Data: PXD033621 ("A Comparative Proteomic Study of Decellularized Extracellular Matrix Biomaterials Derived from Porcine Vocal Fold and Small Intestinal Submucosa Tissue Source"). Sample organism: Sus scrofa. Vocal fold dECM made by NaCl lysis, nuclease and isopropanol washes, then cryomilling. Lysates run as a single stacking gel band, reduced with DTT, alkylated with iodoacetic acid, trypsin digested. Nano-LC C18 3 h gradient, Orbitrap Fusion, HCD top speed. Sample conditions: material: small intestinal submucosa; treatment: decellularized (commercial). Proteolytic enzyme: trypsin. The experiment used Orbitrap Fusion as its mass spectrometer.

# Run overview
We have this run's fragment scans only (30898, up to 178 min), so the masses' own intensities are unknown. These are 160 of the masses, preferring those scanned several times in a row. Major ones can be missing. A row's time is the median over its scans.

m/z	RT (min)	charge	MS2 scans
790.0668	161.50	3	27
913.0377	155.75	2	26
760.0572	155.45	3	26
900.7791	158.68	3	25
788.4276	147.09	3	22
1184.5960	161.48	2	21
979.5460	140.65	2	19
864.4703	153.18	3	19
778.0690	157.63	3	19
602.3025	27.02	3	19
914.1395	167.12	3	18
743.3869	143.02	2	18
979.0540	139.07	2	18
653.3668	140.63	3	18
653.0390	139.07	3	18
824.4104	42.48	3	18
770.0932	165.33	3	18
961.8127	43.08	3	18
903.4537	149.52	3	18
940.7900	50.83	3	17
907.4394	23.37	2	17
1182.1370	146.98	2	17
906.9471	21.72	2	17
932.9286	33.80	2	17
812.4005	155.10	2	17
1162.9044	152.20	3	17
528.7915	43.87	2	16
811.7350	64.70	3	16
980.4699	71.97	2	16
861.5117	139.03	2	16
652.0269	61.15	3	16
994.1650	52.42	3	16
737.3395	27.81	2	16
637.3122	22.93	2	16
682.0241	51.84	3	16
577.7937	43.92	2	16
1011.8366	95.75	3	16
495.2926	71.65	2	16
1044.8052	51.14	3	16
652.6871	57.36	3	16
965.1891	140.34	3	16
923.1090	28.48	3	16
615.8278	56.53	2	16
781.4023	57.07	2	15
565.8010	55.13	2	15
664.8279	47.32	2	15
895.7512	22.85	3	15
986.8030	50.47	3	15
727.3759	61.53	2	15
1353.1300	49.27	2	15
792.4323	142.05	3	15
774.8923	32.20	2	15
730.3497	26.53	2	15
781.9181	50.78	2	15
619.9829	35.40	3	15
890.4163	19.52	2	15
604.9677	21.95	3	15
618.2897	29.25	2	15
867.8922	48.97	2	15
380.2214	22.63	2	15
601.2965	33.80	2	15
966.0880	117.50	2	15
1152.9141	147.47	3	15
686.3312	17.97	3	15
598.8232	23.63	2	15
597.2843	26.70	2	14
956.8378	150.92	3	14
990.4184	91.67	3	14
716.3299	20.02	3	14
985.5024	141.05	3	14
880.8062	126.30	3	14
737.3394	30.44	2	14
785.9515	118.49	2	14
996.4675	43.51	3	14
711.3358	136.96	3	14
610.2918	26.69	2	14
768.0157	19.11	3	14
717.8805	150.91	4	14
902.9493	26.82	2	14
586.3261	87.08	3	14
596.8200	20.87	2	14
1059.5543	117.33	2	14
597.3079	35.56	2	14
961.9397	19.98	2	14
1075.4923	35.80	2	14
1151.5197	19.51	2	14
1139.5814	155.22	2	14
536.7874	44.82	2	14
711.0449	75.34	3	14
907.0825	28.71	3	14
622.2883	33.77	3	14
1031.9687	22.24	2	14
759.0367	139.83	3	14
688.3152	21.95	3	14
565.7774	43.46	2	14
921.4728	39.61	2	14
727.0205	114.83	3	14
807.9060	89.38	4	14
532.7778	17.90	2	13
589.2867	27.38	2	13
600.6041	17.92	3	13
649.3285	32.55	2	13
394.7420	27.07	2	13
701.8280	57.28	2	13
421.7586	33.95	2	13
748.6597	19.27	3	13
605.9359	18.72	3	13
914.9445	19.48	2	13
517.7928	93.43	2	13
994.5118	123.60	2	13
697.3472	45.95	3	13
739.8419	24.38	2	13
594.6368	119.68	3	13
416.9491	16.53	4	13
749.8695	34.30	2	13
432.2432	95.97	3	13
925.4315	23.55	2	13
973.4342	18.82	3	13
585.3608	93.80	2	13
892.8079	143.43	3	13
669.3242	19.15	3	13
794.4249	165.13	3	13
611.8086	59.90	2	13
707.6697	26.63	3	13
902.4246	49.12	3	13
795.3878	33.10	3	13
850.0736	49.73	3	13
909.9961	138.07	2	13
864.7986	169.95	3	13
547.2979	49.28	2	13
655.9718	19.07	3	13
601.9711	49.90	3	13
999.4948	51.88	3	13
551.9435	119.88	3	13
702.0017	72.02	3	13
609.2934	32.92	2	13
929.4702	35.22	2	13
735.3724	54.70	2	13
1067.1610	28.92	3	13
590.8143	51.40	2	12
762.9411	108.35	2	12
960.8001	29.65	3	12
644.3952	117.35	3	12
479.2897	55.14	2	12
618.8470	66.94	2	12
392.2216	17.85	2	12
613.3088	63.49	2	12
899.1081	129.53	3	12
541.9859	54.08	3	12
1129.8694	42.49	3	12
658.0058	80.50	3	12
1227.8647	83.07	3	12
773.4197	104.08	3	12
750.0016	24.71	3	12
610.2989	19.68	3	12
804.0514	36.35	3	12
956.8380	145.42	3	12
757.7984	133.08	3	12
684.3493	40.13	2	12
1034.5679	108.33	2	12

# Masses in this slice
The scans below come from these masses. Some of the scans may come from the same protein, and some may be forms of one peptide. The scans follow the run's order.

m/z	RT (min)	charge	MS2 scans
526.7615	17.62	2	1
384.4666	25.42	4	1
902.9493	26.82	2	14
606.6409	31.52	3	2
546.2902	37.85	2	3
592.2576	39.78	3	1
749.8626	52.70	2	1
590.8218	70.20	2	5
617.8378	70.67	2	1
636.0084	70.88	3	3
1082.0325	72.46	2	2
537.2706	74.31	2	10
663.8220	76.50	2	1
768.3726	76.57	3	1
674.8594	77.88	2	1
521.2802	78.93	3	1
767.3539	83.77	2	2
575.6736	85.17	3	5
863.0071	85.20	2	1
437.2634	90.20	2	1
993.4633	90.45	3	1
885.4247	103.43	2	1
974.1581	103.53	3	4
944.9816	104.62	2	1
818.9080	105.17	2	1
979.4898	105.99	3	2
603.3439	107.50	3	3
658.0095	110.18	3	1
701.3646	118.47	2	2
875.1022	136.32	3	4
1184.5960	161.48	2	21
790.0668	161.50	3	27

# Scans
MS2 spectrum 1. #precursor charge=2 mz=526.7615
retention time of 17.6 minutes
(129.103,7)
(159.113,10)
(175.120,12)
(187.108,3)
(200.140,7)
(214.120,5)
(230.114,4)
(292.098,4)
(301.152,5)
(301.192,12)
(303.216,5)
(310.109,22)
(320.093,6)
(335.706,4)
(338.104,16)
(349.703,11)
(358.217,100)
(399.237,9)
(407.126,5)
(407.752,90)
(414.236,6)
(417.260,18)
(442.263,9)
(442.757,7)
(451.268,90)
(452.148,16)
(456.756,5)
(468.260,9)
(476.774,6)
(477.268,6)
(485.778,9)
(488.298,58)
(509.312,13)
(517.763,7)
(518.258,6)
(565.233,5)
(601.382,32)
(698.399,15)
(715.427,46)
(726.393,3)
Candidates:
1. C(triox)SVNLANKR (confidence 0.90)
Peak identities:
- y6++, 358.217
- y7++, 407.752
- y8++, 451.268
- y4, 488.298
- y6, 715.427
- y5, 601.382
- a3, 310.109
- y3, 417.260
- b3, 338.104
- b4, 452.148
- y6-NH3, 698.399
- y5++, 301.192
- y1, 175.120
- y6-NH3++, 349.703
- int(SV-CO), 159.113
- y7-NH3++, 399.237
- y8-H2O++, 442.263
- y8-NH3++, 442.757
- precursor-H2O++, 517.763
- b3-H2O, 320.093
- int(SVNL), 414.236
- int(VN), 214.120
- b5, 565.233
- y2, 303.216
- int(SVN), 301.152
- int(SV), 187.108

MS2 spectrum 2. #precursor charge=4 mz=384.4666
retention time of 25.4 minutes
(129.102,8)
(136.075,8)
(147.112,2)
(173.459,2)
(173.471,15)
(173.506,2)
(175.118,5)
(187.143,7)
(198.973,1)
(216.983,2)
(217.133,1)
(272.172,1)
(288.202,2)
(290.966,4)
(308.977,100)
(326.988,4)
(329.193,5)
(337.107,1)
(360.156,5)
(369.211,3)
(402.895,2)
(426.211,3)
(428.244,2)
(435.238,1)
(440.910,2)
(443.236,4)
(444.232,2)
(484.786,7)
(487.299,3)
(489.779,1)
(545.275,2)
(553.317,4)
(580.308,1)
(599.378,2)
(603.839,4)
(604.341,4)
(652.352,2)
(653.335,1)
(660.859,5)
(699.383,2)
Candidates:
1. TINTHLRPDQAIR (confidence 0.99)
Peak identities:
- y8++, 484.786
- a2, 187.143
- y11++, 660.859
- y1, 175.118
- y9++, 553.317
- y10++ isotope, 604.341
- y10++, 603.839
- y9+++, 369.211
- y4, 487.299
- y6, 699.383
- y7++, 428.244
- y11+++, 440.910
- y11-NH3++, 652.352
- y2, 288.202
- y10+++, 402.895

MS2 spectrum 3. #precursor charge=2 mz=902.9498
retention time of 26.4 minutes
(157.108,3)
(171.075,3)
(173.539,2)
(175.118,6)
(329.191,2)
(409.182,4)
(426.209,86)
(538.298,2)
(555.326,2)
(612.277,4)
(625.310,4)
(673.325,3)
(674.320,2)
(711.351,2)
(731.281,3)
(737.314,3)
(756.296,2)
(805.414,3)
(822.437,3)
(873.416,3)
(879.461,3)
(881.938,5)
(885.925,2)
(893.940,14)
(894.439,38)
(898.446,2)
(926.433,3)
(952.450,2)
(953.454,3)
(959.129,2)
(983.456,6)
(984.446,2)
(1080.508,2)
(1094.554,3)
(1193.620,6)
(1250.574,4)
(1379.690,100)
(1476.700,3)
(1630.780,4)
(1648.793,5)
Candidates: no confident match

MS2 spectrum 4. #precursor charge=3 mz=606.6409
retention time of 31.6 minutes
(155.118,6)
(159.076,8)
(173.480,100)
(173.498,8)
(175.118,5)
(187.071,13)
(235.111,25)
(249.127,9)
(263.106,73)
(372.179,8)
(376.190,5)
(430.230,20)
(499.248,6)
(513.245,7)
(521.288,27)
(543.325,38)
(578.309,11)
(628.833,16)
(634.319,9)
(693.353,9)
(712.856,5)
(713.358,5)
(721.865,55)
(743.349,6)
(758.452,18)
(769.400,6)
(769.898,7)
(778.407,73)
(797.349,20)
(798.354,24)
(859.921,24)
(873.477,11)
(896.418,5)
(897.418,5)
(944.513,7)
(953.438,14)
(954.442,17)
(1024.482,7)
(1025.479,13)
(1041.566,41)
Candidates:
1. VM(diox)LGETNPADSKPGTIR (confidence 0.90)
Peak identities:
- b2, 263.106
- y15++, 778.407
- y14++, 721.865
- y10, 1041.566
- y5, 543.325
- y10++, 521.288
- a2, 235.111
- y16++, 859.921
- y7, 758.452
- y12++, 628.833
- int(GE), 187.071
- y8, 873.477
- y11++, 578.309
- y13++, 693.353
- int(GT), 159.076
- y15-NH3++, 769.898
- y9, 944.513
- y15-H2O++, 769.400
- int(PADSK), 499.248
- b3, 376.190
- y14-NH3++, 713.358
- y14-H2O++, 712.856
- y1, 175.118

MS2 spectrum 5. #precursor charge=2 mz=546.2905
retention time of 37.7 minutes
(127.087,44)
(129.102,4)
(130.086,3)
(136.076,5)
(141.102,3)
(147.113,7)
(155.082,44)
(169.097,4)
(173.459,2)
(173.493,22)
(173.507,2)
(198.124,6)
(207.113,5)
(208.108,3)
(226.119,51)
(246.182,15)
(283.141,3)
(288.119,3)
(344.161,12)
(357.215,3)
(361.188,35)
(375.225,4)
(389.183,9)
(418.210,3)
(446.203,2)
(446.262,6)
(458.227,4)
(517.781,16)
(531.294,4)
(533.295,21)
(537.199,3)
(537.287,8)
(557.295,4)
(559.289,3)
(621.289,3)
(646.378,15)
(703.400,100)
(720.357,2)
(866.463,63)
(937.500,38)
Candidates:
1. GPAYGLSAEVK (confidence 0.99)
Peak identities:
- y7, 703.400
- y8, 866.463
- b3, 226.119
- b2, 155.082
- a2, 127.087
- y9, 937.500
- a4, 361.188
- y5, 533.295
- y10++, 517.781
- y6, 646.378
- y2, 246.182
- b4, 389.183
- precursor-H2O++, 537.287
- y1, 147.113
- a3, 198.124
- y4, 446.262
- immonium Y, 136.076
- a6, 531.294
- int(PA), 169.097
- y3, 375.225
- y1-H2O, 129.102
- b3-H2O, 208.108
- y3-H2O, 357.215
- y1-NH3, 130.086
- b6, 559.289
- a5, 418.210
- int(PA-CO), 141.102
- int(SAE), 288.119
- b5, 446.203

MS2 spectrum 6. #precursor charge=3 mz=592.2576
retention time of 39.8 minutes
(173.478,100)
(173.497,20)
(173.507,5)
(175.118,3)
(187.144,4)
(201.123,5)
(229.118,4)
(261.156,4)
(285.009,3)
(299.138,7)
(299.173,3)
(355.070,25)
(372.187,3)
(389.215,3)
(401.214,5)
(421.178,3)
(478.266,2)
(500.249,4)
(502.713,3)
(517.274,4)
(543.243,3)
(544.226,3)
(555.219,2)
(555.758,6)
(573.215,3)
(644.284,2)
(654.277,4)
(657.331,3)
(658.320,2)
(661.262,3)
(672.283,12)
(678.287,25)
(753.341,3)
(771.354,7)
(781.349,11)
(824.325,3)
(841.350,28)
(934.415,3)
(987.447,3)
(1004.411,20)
Candidates:
1. VEAEDAGVYYC(cm)QQNK (confidence 0.99)
Peak identities:
- y6, 841.350
- y5, 678.287
- y7, 1004.411
- b7, 672.283
- b8, 771.354
- a2, 201.123
- b2, 229.118
- y4, 517.274
- y4-NH3, 500.249
- y2, 261.156
- b7-H2O, 654.277
- y6++, 421.178
- b5, 544.226
- y3-NH3, 372.187
- y6-NH3, 824.325
- b8-H2O, 753.341
- y5-NH3, 661.262
- y7++, 502.713
- b9, 934.415
- y3, 389.215
- a7, 644.284

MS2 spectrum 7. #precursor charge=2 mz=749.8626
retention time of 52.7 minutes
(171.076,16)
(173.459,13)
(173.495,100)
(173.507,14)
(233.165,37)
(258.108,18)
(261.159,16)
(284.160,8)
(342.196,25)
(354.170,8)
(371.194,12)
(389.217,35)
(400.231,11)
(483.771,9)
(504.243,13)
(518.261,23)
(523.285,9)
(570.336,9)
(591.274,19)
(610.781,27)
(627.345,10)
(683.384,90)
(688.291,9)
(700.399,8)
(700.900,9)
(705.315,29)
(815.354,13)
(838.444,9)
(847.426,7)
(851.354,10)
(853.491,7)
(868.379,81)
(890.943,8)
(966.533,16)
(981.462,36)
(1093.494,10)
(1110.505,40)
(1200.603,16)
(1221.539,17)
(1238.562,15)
Candidates:
1. FLQEIYNSN(deam)NQK (confidence 0.45)
2. FLQEIYNSNNQ(deam)K (confidence 0.30)
3. FLQEIYNSNN(deam)QK (confidence 0.20)
These differ only in where the modification sits.
Peak identities under the best match:
- y7, 868.379
- b9, 1110.505
- a2, 233.165
- y8, 981.462
- b3, 389.217
- y6, 705.315
- y10-H2O++, 610.781
- b4, 518.261
- y5, 591.274
- int(QE), 258.108
- y10-NH3, 1221.539
- b2, 261.159
- y10, 1238.562
- y4, 504.243
- int(LQE), 371.194
- b9-NH3, 1093.494
- y7-NH3, 851.354
- y6-NH3, 688.291

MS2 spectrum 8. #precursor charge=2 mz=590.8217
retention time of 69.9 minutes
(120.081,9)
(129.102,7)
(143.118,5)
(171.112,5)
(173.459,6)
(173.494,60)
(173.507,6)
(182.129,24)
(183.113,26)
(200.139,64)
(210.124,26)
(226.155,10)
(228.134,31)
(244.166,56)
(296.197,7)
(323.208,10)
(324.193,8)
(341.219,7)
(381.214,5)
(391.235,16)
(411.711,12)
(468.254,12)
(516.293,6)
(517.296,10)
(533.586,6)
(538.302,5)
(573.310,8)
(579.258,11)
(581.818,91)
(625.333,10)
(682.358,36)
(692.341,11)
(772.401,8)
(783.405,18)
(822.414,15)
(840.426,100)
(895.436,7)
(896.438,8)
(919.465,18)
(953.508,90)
Candidates:
1. QVIGTGSFFPK (confidence 0.99)
Peak identities:
- y8, 840.426
- precursor-H2O++, 581.818
- y9, 953.508
- a2, 200.139
- y2, 244.166
- y6, 682.358
- b2, 228.134
- b2-H2O, 210.124
- y7, 783.405
- b9-H2O, 919.465
- y3, 391.235
- y8-H2O, 822.414
- y9-H2O++, 468.254
- y8-H2O++, 411.711
- y2-H2O, 226.155
- y5, 625.333
- b3-H2O, 323.208
- immonium F, 120.081
- b8-H2O, 772.401
- b3-NH3, 324.193
- b3, 341.219
- y1-H2O, 129.102
- int(IG), 171.112
- int(IG-CO), 143.118
- b4-NH3, 381.214
- y4, 538.302

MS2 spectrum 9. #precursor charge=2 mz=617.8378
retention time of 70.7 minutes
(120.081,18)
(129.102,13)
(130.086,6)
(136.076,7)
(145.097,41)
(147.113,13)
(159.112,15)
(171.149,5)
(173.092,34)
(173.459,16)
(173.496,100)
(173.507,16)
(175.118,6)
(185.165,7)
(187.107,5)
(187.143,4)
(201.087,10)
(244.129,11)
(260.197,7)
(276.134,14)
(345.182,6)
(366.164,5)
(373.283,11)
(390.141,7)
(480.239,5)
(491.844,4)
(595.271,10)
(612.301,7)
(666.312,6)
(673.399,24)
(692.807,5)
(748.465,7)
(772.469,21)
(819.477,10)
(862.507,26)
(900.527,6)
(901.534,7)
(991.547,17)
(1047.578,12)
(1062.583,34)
Candidates:
1. TAAENEFVLLK (confidence 0.99)
Peak identities:
- a2, 145.097
- y9, 1062.583
- b2, 173.092
- y7, 862.507
- immonium F, 120.081
- y8, 991.547
- y1-H2O, 129.102
- y1, 147.113
- b3, 244.129
- y3, 373.283
- y2, 260.197
- y6, 748.465
- y1-NH3, 130.086

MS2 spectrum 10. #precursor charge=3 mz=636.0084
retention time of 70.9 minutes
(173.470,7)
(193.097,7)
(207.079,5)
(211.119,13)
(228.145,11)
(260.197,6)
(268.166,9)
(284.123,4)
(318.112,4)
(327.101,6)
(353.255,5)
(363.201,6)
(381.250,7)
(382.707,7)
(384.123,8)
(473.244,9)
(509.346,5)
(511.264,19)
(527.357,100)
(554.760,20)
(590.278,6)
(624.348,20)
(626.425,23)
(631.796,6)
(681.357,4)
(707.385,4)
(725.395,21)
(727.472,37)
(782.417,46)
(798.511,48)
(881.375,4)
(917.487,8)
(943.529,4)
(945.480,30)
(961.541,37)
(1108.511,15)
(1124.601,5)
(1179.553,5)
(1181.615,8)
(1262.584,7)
Candidates:
1. ARPGEITGYM(diox)ATVPGLLK (confidence 0.90)
Peak identities:
- y5, 527.357
- y8, 798.511
- b8, 782.417
- y9, 961.541
- y7, 727.472
- b9, 945.480
- y6, 626.425
- b7, 725.395
- b10++, 554.760
- b6, 624.348
- b5, 511.264
- b10, 1108.511
- b2-NH3, 211.119
- b2, 228.145
- b9++, 473.244
- int(PGL), 268.166
- a9, 917.487
- int(GYM(diox)), 384.123
- b12-H2O, 1262.584
- int(PGLL), 381.250
- b8-H2O++, 382.707
- b12-H2O++, 631.796
- y2, 260.197
- b7++, 363.201
- b11++, 590.278
- int(YM(diox)), 327.101
- b11, 1179.553
- y10, 1124.601
- int(PGE), 284.123
- y9-H2O, 943.529
- b7-H2O, 707.385

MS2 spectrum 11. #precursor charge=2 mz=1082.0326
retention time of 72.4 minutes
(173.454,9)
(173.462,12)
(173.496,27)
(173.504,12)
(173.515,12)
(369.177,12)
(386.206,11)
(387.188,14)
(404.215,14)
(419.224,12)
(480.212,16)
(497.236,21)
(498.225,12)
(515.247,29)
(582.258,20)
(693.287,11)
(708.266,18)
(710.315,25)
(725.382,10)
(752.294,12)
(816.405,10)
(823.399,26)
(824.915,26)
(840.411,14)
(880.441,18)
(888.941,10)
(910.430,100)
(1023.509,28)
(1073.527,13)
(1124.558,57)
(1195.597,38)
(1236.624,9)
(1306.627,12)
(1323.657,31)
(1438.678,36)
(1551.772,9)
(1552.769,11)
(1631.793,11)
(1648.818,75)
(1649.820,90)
Candidates:
1. LGTDQPLDQATISLQM(diox)GTNK (confidence 0.90)
Peak identities:
- y8, 910.430
- y15 isotope, 1649.820
- y15, 1648.818
- y10, 1124.558
- y11, 1195.597
- y13, 1438.678
- y12, 1323.657
- b5, 515.247
- y9, 1023.509
- y7, 823.399
- y15++, 824.915
- y6, 710.315
- b5-H2O, 497.236
- y5, 582.258
- y16-NH3++, 880.441
- b4, 387.188
- b8, 840.411
- precursor-NH3++, 1073.527
- y12-NH3, 1306.627
- b4-H2O, 369.177
- b5-NH3, 498.225
- y4, 419.224
- y6-NH3, 693.287
- y15-NH3, 1631.793
- y14 isotope, 1552.769
- b7, 725.382
- y16++, 888.941
- y15-NH3++, 816.405
- y14, 1551.772
- b12-NH3, 1236.624

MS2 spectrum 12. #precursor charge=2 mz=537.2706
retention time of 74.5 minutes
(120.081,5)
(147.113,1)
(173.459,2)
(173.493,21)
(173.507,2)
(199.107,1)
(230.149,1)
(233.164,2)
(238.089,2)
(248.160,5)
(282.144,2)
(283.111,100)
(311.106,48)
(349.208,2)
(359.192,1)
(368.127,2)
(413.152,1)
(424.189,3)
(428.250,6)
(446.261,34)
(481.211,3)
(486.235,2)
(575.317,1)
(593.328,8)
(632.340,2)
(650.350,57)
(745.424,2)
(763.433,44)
Candidates:
1. M(diox)FLGFPTTK (confidence 0.85)
Peak identities:
- a2, 283.111
- y6, 650.350
- b2, 311.106
- y7, 763.433
- y4, 446.261
- y5, 593.328
- y4-H2O, 428.250
- y2, 248.160
- immonium F, 120.081
- b4, 481.211
- b3, 424.189
- y6-H2O, 632.340
- y7-H2O, 745.424
- y3, 349.208
- y1, 147.113
- y5-H2O, 575.317
- y2-H2O, 230.149
- int(PT), 199.107

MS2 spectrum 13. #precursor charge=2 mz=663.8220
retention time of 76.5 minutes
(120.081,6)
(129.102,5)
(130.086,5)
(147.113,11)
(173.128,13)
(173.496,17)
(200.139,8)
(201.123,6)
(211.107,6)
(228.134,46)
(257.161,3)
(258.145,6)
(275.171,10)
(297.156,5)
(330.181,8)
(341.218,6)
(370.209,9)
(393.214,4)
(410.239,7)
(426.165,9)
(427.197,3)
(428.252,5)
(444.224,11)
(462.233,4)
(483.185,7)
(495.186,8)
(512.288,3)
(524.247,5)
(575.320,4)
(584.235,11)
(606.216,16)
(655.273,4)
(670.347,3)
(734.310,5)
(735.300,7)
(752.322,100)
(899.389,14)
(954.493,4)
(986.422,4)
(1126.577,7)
Candidates:
1. LNISFPATGC(triox)QK (confidence 0.90)
Peak identities:
- y7, 752.322
- b2, 228.134
- int(PATGC(triox)Q), 606.216
- y8, 899.389
- int(IS-CO), 173.128
- y1, 147.113
- y5, 584.235
- y2, 275.171
- y3, 426.165
- a2, 200.139
- y7-NH3, 735.300
- y4, 483.185
- b4-H2O, 410.239
- int(IS), 201.123
- b2-NH3, 211.107
- b3, 341.218
- y2-NH3, 258.145
- immonium F, 120.081
- y1-NH3, 130.086
- b4, 428.252
- y7-H2O, 734.310
- y1-H2O, 129.102
- y6, 655.273
- int(NISF), 462.233
- b5, 575.320
- y9, 986.422
- y2-H2O, 257.161

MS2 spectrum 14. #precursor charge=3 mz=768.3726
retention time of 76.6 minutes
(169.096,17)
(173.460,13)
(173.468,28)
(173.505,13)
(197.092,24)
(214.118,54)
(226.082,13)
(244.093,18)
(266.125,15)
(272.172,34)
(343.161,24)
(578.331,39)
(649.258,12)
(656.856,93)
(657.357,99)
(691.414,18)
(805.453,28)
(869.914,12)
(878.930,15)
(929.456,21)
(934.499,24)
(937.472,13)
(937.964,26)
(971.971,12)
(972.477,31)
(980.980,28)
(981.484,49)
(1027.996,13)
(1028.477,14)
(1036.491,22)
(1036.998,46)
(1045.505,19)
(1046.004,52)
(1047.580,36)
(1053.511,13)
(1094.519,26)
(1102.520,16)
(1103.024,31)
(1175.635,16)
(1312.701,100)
Candidates:
1. VNESTQNW(diox)HQLENIGNFIK (confidence 0.85)
Peak identities:
- y11, 1312.701
- y11++ isotope, 657.357
- y11++, 656.856
- b2, 214.118
- y16++ isotope, 981.484
- y17-NH3++, 1036.998
- y5, 578.331
- y9, 1047.580
- y16-NH3++, 972.477
- y18++ isotope, 1103.024
- y16++, 980.980
- y7, 805.453
- y8, 934.499
- b3, 343.161
- b2-NH3, 197.092
- y17-H2O++, 1036.491
- y17++, 1045.505
- int(NE), 244.093
- y6, 691.414
- y18++, 1102.520
- y10, 1175.635
- int(HQ), 266.125
- int(NE-H2O), 226.082
- y15++, 937.472
- y16-H2O++, 971.971

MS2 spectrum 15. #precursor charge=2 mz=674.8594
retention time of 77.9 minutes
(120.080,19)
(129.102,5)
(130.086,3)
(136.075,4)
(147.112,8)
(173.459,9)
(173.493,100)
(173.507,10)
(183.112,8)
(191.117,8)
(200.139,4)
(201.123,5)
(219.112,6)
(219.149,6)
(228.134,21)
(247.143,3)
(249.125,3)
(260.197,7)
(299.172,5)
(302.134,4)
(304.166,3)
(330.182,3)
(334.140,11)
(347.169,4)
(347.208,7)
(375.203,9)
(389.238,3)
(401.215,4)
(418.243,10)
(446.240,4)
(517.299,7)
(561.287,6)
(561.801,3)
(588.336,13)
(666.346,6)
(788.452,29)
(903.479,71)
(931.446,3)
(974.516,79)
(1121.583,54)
Candidates:
1. AGVFADLSAQELK (confidence 0.99)
Peak identities:
- y9, 974.516
- y8, 903.479
- y10, 1121.583
- y7, 788.452
- b3, 228.134
- immonium F, 120.080
- y5, 588.336
- int(FAD), 334.140
- a5, 418.243
- b4, 375.203
- int(FA-CO), 191.117
- y1, 147.112
- int(LS-H2O), 183.112
- a4, 347.208
- y2, 260.197
- y4, 517.299
- int(FA), 219.112
- int(VF-CO), 219.149
- precursor-NH3++, 666.346
- y1-H2O, 129.102
- int(LS), 201.123
- a3, 200.139
- b5, 446.240
- y1-NH3, 130.086
- int(VF), 247.143
- int(GVF), 304.166
- y3, 389.238

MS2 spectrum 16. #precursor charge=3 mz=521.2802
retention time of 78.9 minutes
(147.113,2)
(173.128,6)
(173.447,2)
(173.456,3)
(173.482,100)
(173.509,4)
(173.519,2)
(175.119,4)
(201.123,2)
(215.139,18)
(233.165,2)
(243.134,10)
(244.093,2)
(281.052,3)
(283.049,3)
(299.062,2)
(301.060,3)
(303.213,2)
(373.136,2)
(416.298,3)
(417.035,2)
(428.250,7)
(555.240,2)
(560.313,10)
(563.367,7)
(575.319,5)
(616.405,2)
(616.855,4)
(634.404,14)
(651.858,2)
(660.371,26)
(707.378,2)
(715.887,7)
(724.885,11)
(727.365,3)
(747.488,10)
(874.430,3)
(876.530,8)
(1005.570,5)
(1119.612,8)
Candidates:
1. ADAK(cm)PSVFIFPPSK (confidence 0.35)
Peak identities:
- y4, 428.250
- y5, 575.319
- b7, 727.365
- b8, 874.430
- y1, 147.113

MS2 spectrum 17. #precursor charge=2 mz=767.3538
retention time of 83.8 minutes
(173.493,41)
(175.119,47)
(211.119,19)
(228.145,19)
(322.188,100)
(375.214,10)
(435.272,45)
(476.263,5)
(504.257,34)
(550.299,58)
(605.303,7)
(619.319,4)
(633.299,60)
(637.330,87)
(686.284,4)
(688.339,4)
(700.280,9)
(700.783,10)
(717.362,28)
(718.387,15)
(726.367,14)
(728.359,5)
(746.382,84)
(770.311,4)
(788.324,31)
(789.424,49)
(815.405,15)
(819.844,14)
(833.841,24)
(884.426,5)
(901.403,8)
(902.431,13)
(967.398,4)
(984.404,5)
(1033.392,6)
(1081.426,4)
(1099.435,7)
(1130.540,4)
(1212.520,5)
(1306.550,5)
Candidates:
1. ARFEELC(triox)SDLFR (confidence 0.90)
Peak identities:
- y2, 322.188
- y5, 637.330
- b6, 746.382
- b5, 633.299
- y4, 550.299
- y1, 175.119
- y3, 435.272
- b4, 504.257
- y6, 788.324
- b2-NH3, 211.119
- b2, 228.145
- a6, 718.387
- b3, 375.214
- y7, 901.403
- b9, 1099.435
- a5, 605.303
- b10, 1212.520
- a4, 476.263
- y10, 1306.550
- b8, 984.404
- y5-H2O, 619.319
- y6-H2O, 770.311
- b9-H2O, 1081.426

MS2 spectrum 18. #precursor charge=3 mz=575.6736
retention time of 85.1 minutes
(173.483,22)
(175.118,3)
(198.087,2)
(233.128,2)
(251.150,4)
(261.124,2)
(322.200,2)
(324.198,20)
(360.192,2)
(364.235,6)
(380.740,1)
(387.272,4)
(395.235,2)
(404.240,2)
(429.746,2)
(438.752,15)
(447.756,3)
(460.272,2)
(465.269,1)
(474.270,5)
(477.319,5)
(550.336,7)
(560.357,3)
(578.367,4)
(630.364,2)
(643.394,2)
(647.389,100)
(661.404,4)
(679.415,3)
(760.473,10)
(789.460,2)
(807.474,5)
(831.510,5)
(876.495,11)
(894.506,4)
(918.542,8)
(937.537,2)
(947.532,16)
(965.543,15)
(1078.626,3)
Candidates:
1. IHLITTQSAIPYVLR (confidence 0.99)
Peak identities:
- y5, 647.389
- y5++, 324.198
- b9-H2O, 947.532
- b8-H2O++, 438.752
- b9, 965.543
- b8-H2O, 876.495
- y6, 760.473
- y8, 918.542
- y4, 550.336
- b3, 364.235
- b7, 807.474
- b4, 477.319
- b9-H2O++, 474.270
- y7, 831.510
- b8, 894.506
- b6-H2O, 661.404
- b2, 251.150
- b5, 578.367
- y3, 387.272
- b6, 679.415
- b8++, 447.756
- b10, 1078.626
- y1, 175.118
- b5-H2O, 560.357
- int(PY-CO), 233.128
- y5-NH3, 630.364
- b7-H2O++, 395.235
- b7-H2O, 789.460
- int(PY), 261.124
- int(PYV), 360.192
- b7++, 404.240
- y6++, 380.740

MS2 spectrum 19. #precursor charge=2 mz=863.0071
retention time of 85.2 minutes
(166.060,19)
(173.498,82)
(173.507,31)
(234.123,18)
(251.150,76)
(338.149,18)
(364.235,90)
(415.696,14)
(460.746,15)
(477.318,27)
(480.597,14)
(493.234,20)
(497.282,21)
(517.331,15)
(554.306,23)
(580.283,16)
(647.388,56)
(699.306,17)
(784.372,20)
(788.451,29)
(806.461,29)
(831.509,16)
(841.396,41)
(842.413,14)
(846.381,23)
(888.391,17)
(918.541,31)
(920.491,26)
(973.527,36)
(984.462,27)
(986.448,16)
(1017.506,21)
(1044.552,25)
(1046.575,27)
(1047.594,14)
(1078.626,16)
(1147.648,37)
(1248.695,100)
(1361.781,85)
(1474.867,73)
The same neutral mass as scan 18, in a different charge state and at about the same time. Recurring here: scan 18's b2, b3, b4, b10, y5, y7 and y8.
Candidates:
1. IHLITTQSAIPYVLR (confidence 0.99)
Peak identities:
- y11, 1248.695
- b3, 364.235
- y12, 1361.781
- b2, 251.150
- y13, 1474.867
- y5, 647.388
- y10, 1147.648
- y8, 918.541
- y14++, 806.461
- b4, 477.318
- b10, 1078.626
- y7, 831.509

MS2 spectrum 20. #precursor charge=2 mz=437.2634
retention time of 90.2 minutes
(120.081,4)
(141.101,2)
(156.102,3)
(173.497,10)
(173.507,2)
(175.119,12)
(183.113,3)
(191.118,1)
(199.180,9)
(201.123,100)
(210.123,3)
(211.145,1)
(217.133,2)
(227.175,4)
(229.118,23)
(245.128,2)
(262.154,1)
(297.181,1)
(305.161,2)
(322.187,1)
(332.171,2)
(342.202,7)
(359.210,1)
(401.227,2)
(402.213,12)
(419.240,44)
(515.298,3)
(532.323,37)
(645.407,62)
Candidates:
1. DIILPFR (confidence 0.95)
Peak identities:
- a2, 201.123
- y5, 645.407
- y3, 419.240
- y4, 532.323
- b2, 229.118
- y3-NH3, 402.213
- y1, 175.119
- int(II-CO), 199.180
- b3, 342.202
- int(II), 227.175
- immonium F, 120.081
- y4-NH3, 515.298
- y2-NH3, 305.161
- int(PF-CO), 217.133
- y3-H2O, 401.227
- int(PF), 245.128
- y2, 322.187
- int(LP), 211.145

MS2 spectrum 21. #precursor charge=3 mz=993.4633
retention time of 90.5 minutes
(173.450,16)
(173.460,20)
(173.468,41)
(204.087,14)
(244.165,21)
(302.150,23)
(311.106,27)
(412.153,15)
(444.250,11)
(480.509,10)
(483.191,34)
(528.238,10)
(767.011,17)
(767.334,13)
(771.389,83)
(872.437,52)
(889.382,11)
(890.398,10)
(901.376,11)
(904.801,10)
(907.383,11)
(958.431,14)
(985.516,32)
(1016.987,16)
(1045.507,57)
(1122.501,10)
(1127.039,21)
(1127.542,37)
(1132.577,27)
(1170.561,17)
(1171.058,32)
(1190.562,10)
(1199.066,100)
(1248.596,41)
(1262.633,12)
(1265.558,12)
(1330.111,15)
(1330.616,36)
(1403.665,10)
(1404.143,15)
Candidates:
1. ATFM(diox)VGSYGPRPEEYEFLTPTEEAPK (confidence 0.90)
Peak identities:
- y21++, 1199.066
- y7, 771.389
- y18++, 1045.507
- y8, 872.437
- y22++, 1248.596
- y19++ isotope, 1127.542
- y23++ isotope, 1330.616
- b4, 483.191
- y20++ isotope, 1171.058
- y9, 985.516
- int(FM(diox)), 311.106
- y10, 1132.577
- b3-H2O, 302.150
- y19++, 1127.039
- y2, 244.165
- y20++, 1170.561
- y17++, 1016.987
- int(TFM(diox)), 412.153
- y23++, 1330.111
- b8, 889.382
- y4, 444.250
- y24++, 1403.665
- y21-NH3++, 1190.562

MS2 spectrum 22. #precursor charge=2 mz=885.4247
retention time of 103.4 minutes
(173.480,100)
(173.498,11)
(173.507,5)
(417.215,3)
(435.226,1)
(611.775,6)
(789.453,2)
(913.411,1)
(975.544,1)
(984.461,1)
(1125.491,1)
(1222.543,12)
Candidates:
1. SISFIPPDGEFELM(diox)R (confidence 0.35)
Peak identities:
- y10, 1222.543
- y10++, 611.775
- b4-H2O, 417.215
- y7, 913.411
- b4, 435.226
- y9, 1125.491

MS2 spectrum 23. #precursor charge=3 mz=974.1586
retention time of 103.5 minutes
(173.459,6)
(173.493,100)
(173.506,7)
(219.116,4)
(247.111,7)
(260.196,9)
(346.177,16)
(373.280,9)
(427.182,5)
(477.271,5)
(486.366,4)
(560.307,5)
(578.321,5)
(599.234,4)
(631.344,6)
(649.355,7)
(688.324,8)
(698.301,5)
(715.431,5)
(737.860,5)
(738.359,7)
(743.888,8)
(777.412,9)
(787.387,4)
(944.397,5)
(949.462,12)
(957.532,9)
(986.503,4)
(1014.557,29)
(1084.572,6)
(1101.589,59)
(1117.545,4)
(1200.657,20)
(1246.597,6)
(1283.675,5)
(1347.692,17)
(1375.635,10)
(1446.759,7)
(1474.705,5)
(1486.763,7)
Candidates:
1. VTYLTAQGDPAEEVVM(ox)VSGNQNDLLLK (confidence 0.99)
Peak identities:
- y10, 1101.589
- y9, 1014.557
- y11, 1200.657
- y12, 1347.692
- b3-H2O, 346.177
- b9, 949.462
- b13, 1375.635
- y3, 373.280
- y2, 260.196
- b7, 777.412
- y8, 957.532
- b6, 649.355
- y13, 1446.759
- int(VM(ox)), 247.111
- b6-H2O, 631.344
- b12, 1246.597
- y10-NH3, 1084.572
- b5, 578.321
- int(PAEE), 427.182
- b4, 477.271
- b14, 1474.705
- b5-H2O, 560.307
- y6, 715.431
- b11, 1117.545
- int(VM(ox)-CO), 219.116
- y18++, 986.503
- y4, 486.366

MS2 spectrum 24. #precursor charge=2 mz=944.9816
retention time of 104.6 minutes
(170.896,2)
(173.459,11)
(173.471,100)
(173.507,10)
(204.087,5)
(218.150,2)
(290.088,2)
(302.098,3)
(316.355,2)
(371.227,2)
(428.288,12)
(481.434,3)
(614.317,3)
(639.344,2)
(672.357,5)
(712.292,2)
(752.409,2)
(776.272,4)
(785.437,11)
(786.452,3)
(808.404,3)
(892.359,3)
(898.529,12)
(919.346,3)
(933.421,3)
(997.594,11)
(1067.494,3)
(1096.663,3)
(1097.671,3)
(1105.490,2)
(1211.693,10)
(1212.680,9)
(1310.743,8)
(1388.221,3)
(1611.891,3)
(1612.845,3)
Candidates:
1. YNDGEVDVVILEDPLAK (confidence 0.99)
Peak identities:
- y8, 898.529
- y4, 428.288
- y9, 997.594
- y7, 785.437
- y11, 1211.693
- y12, 1310.743
- y6, 672.357
- b7-NH3, 776.272
- y10 isotope, 1097.671
- y10, 1096.663
- int(DGE), 302.098
- b8, 892.359
- y2, 218.150

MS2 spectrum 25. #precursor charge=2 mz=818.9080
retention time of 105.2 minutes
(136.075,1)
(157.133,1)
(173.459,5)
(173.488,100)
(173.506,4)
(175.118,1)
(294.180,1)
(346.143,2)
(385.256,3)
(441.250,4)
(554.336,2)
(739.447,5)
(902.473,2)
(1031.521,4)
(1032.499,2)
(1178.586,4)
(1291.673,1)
Candidates:
1. ALC(cm)LFEM(diox)PTGVPLR (confidence 0.90)
Peak identities:
- y7, 739.447
- y10, 1178.586
- y9, 1031.521
- y3, 385.256
- y8, 902.473
- b3, 346.143
- y11, 1291.673
- y1, 175.118
- a2, 157.133

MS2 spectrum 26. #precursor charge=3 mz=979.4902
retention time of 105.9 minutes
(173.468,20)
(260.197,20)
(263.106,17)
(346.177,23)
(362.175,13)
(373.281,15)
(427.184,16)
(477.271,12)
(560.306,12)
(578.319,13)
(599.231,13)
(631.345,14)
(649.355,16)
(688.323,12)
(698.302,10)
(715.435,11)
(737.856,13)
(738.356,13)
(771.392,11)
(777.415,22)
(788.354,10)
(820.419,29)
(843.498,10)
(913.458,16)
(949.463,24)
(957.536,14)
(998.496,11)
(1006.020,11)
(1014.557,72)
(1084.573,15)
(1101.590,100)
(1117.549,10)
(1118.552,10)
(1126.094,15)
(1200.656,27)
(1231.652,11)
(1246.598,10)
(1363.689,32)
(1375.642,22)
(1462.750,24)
Candidates: no reliable match

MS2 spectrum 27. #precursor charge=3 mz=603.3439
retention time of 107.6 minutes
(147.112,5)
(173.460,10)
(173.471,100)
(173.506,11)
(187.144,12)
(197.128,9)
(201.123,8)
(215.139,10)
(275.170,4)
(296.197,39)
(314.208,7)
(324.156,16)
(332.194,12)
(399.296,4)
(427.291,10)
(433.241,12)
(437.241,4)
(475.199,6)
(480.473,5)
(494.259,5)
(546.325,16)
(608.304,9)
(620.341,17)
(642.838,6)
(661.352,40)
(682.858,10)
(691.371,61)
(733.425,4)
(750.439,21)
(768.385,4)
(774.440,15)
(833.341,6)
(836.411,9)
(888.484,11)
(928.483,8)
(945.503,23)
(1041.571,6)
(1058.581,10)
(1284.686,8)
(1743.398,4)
Candidates:
1. LTVLPPELGNLDLTGQK (confidence 0.99)
Peak identities:
- y13++, 691.371
- y6, 661.352
- b3-H2O, 296.197
- y9, 945.503
- b7, 750.439
- y5, 546.325
- int(PPE), 324.156
- y7, 774.440
- y4, 433.241
- a2, 187.144
- y3, 332.194
- y8, 888.484
- b4, 427.291
- y13-NH3++, 682.858
- y10, 1058.581
- b2, 215.139
- int(PPELGN), 608.304
- b2-H2O, 197.128
- y9-NH3, 928.483
- y12, 1284.686
- int(TV), 201.123
- b3, 314.208
- y12++, 642.838
- y10-NH3, 1041.571
- int(PPELG), 494.259
- y1, 147.112
- a4, 399.296
- y2, 275.170
- int(LPPE), 437.241

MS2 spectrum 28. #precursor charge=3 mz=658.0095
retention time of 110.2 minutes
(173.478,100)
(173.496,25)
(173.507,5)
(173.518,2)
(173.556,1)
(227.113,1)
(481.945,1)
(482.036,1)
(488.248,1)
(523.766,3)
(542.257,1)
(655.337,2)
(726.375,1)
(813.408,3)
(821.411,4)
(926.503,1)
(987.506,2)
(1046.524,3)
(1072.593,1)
Candidates:
1. AVGHLDDLPGALSALSDLHA (confidence 0.90)
Peak identities:
- b8, 821.411
- b11, 1046.524
- y8, 813.408
- b11++, 523.766
- y6, 655.337
- y5, 542.257
- y2, 227.113
- y9, 926.503
- b10++, 488.248
- y7, 726.375

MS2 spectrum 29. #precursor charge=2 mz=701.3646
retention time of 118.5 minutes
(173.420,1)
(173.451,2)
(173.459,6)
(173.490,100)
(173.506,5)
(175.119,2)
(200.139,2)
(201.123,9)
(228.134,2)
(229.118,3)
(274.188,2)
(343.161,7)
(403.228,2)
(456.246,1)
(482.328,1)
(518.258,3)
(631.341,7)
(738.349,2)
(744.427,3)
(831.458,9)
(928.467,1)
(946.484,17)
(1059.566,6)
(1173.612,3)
Candidates:
1. DLNLDSIIDEVR (confidence 0.98)
Peak identities:
- y8, 946.484
- y7, 831.458
- a2, 201.123
- b3, 343.161
- y5, 631.341
- y9, 1059.566
- y10, 1173.612
- y6, 744.427
- b2, 229.118
- y4, 518.258
- y3, 403.228
- y1, 175.119
- y2, 274.188
- b4, 456.246
- y8-H2O, 928.467

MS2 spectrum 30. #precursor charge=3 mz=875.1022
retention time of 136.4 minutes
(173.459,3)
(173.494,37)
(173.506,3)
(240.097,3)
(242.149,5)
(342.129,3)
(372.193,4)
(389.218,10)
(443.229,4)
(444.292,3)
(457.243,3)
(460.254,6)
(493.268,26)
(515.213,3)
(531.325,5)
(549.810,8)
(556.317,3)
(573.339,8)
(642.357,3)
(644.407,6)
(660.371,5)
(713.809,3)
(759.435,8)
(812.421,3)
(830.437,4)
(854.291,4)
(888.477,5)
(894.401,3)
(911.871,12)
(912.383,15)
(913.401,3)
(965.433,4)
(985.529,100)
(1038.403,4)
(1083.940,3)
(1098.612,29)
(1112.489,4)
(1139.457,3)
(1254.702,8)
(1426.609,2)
Candidates:
1. QLFALSC(triox)TAEEQGVLPEDLSGVIR (confidence 0.85)
Peak identities:
- y9, 985.529
- y10, 1098.612
- y9++, 493.268
- b3, 389.218
- b5, 573.339
- y7, 759.435
- y10++, 549.810
- y12, 1254.702
- b4, 460.254
- y6, 644.407
- b2, 242.149
- y8, 888.477
- b6, 660.371
- y5, 531.325
- b4-NH3, 443.229
- b9-H2O, 965.433
- b3-NH3, 372.193
- b10, 1112.489
- int(PED), 342.129
- b6-H2O, 642.357
- b5-NH3, 556.317
- y4, 444.292
- b8-H2O, 894.401
- b13, 1426.609

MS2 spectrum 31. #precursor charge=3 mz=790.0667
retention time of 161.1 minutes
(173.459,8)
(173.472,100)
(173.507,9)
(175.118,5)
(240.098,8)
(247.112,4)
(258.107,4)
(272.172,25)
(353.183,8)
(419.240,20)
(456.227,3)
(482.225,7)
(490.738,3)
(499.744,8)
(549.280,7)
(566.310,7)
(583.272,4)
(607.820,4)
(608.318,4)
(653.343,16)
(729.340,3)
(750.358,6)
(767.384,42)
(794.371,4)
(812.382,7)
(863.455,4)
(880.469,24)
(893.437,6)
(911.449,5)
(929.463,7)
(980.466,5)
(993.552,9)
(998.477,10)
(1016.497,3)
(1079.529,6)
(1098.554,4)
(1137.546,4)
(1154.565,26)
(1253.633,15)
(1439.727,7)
Candidates:
1. EQLETQTVSVVC(cm)LLNSFFPR (confidence 0.99)
Peak identities:
- y6, 767.384
- y9, 1154.565
- y2, 272.172
- y7, 880.469
- y3, 419.240
- y5, 653.343
- y10, 1253.633
- b9-H2O, 998.477
- y8, 993.552
- b3-H2O, 353.183
- b2-H2O, 240.098
- b7-H2O, 812.382
- b4-H2O, 482.225
- y4, 566.310
- y12, 1439.727
- b8, 929.463
- y4-NH3, 549.280
- y6-NH3, 750.358
- b8-H2O, 911.449
- y1, 175.118
- y7-NH3, 863.455
- b2, 258.107
- y9-NH3, 1137.546
- b5-H2O, 583.272
- b6, 729.340
- b9, 1016.497

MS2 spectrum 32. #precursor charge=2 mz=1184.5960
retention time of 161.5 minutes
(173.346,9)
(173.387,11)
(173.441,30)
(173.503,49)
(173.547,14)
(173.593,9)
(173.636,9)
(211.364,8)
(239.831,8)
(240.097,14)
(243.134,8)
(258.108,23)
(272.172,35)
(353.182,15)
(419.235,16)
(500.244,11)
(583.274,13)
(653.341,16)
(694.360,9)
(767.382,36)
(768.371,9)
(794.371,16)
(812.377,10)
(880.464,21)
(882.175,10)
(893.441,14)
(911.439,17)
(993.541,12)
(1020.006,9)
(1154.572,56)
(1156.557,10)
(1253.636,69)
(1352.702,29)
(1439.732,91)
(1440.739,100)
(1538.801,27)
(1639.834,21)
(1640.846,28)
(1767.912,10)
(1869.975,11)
The same neutral mass as scan 31, in a different charge state and at about the same time. The peaks in common include scan 31's y3, y5, y6, y7, y8, y9, y10 and y12.
Candidates:
1. EQLETQTVSVVC(cm)LLNSFFPR (confidence 0.99)
Peak identities:
- y12 isotope, 1440.739
- y12, 1439.732
- y10, 1253.636
- y9, 1154.572
- y6, 767.382
- y2, 272.172
- y11, 1352.702
- y14 isotope, 1640.846
- y13, 1538.801
- b2, 258.108
- y14, 1639.834
- y7, 880.464
- b8-H2O, 911.439
- y3, 419.235
- y5, 653.341
- b3-H2O, 353.182
- b2-H2O, 240.097
- b5-H2O, 583.274
- y8, 993.541
- b4, 500.244
- y15, 1767.912
- b7-H2O, 812.377
- int(LE), 243.134

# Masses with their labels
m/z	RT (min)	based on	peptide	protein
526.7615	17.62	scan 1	C(triox)SVNLANKR	Four and a half LIM domains protein 1 (F6PXR6)
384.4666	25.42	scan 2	TINTHLRPDQAIR	C1QB
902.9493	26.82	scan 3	no label	-
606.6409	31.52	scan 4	VM(diox)LGETNPADSKPGTIR	NME2
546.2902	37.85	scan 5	GPAYGLSAEVK	CNN1
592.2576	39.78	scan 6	VEAEDAGVYYC(cm)QQNK	Ig-like domain-containing protein (A0A4X1W4H6)
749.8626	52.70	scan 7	FLQEIYNSN(deam)NQK (site uncertain)	FGG
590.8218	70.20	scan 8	QVIGTGSFFPK	Four and a half LIM domains protein 1 (F6PXR6)
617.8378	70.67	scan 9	TAAENEFVLLK	KRT71 (or a close relative)
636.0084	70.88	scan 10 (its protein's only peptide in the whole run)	ARPGEITGYM(diox)ATVPGLLK	MYADM (rests on one peptide)
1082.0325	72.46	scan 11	LGTDQPLDQATISLQM(diox)GTNK	CNN1
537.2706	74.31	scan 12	M(diox)FLGFPTTK	HBA (or a close relative)
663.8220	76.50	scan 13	LNISFPATGC(triox)QK	RPS6
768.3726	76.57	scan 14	VNESTQNW(diox)HQLENIGNFIK	CNN1
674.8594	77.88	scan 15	AGVFADLSAQELK	AOC1
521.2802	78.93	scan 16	ADAK(cm)PSVFIFPPSK (only a guess)	Ig-like domain-containing protein (A0A4X1W4H6), if the peptide is right
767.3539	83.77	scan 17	ARFEELC(triox)SDLFR	HSPA1B (or a close relative)
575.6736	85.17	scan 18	IHLITTQSAIPYVLR	FGG
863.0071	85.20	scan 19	IHLITTQSAIPYVLR	FGG
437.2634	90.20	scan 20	DIILPFR	AP2M1
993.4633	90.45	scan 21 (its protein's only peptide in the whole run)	ATFM(diox)VGSYGPRPEEYEFLTPTEEAPK	Rho GDP-dissociation inhibitor 2 (A0A8D1SBT4) (rests on one peptide)
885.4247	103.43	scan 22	SISFIPPDGEFELM(diox)R (only a guess)	AP2M1, if the peptide is right
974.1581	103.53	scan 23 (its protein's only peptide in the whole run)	VTYLTAQGDPAEEVVM(ox)VSGNQNDLLLK	Collagen alpha-1(XIV) chain (A0A480IWV3) (rests on one peptide)
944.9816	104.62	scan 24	YNDGEVDVVILEDPLAK	AOC1
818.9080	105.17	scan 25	ALC(cm)LFEM(diox)PTGVPLR	AOC1
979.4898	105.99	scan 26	no label	-
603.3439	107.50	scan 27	LTVLPPELGNLDLTGQK	RSU1
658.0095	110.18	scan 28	AVGHLDDLPGALSALSDLHA	HBA (or a close relative)
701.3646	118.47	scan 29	DLNLDSIIDEVR	KRT71 (or a close relative)
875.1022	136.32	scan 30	QLFALSC(triox)TAEEQGVLPEDLSGVIR	GNAI2
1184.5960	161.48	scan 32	EQLETQTVSVVC(cm)LLNSFFPR	Ig-like domain-containing protein (A0A4X1W4H6)
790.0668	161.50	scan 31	EQLETQTVSVVC(cm)LLNSFFPR	Ig-like domain-containing protein (A0A4X1W4H6)

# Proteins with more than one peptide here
- Scans 1 and 8: 2 peptides of Four and a half LIM domains protein 1 (F6PXR6). These scans cover residues 178-188 and 299-307 of its 324 residues.
- Scans 5, 11 and 14: 3 peptides of Calponin-1 (CNN1, Q08092). These scans cover residues 9-19, 75-93 and 193-212 of its 297 residues.
- Scans 6, 31 and 32: 2 peptides of Ig-like domain-containing protein (A0A4X1W4H6). These scans cover residues 102-116 and 146-165 of its 239 residues. Scan 16 may belong here too.
- Scans 7, 18 and 19: 2 peptides of Fibrinogen gamma chain (FGG, A0A8D1JIK3). These scans cover residues 136-147 and 260-274 of its 454 residues.
- Scans 9 and 29: 2 peptides of Keratin, type II cytoskeletal 71 (KRT71, A0A8D1GI25). These scans cover residues 230-240 and 296-307 of its 525 residues.
- Scans 12 and 28: 2 peptides of Hemoglobin subunit alpha (HBA, P01965). These scans cover residues 32-40 and 69-88 of its 141 residues.
- Scans 15, 24 and 25: 3 peptides of Diamine oxidase [copper-containing] (AOC1, Q9TRC7). These scans cover residues 35-47, 258-274 and 418-431 of its 755 residues.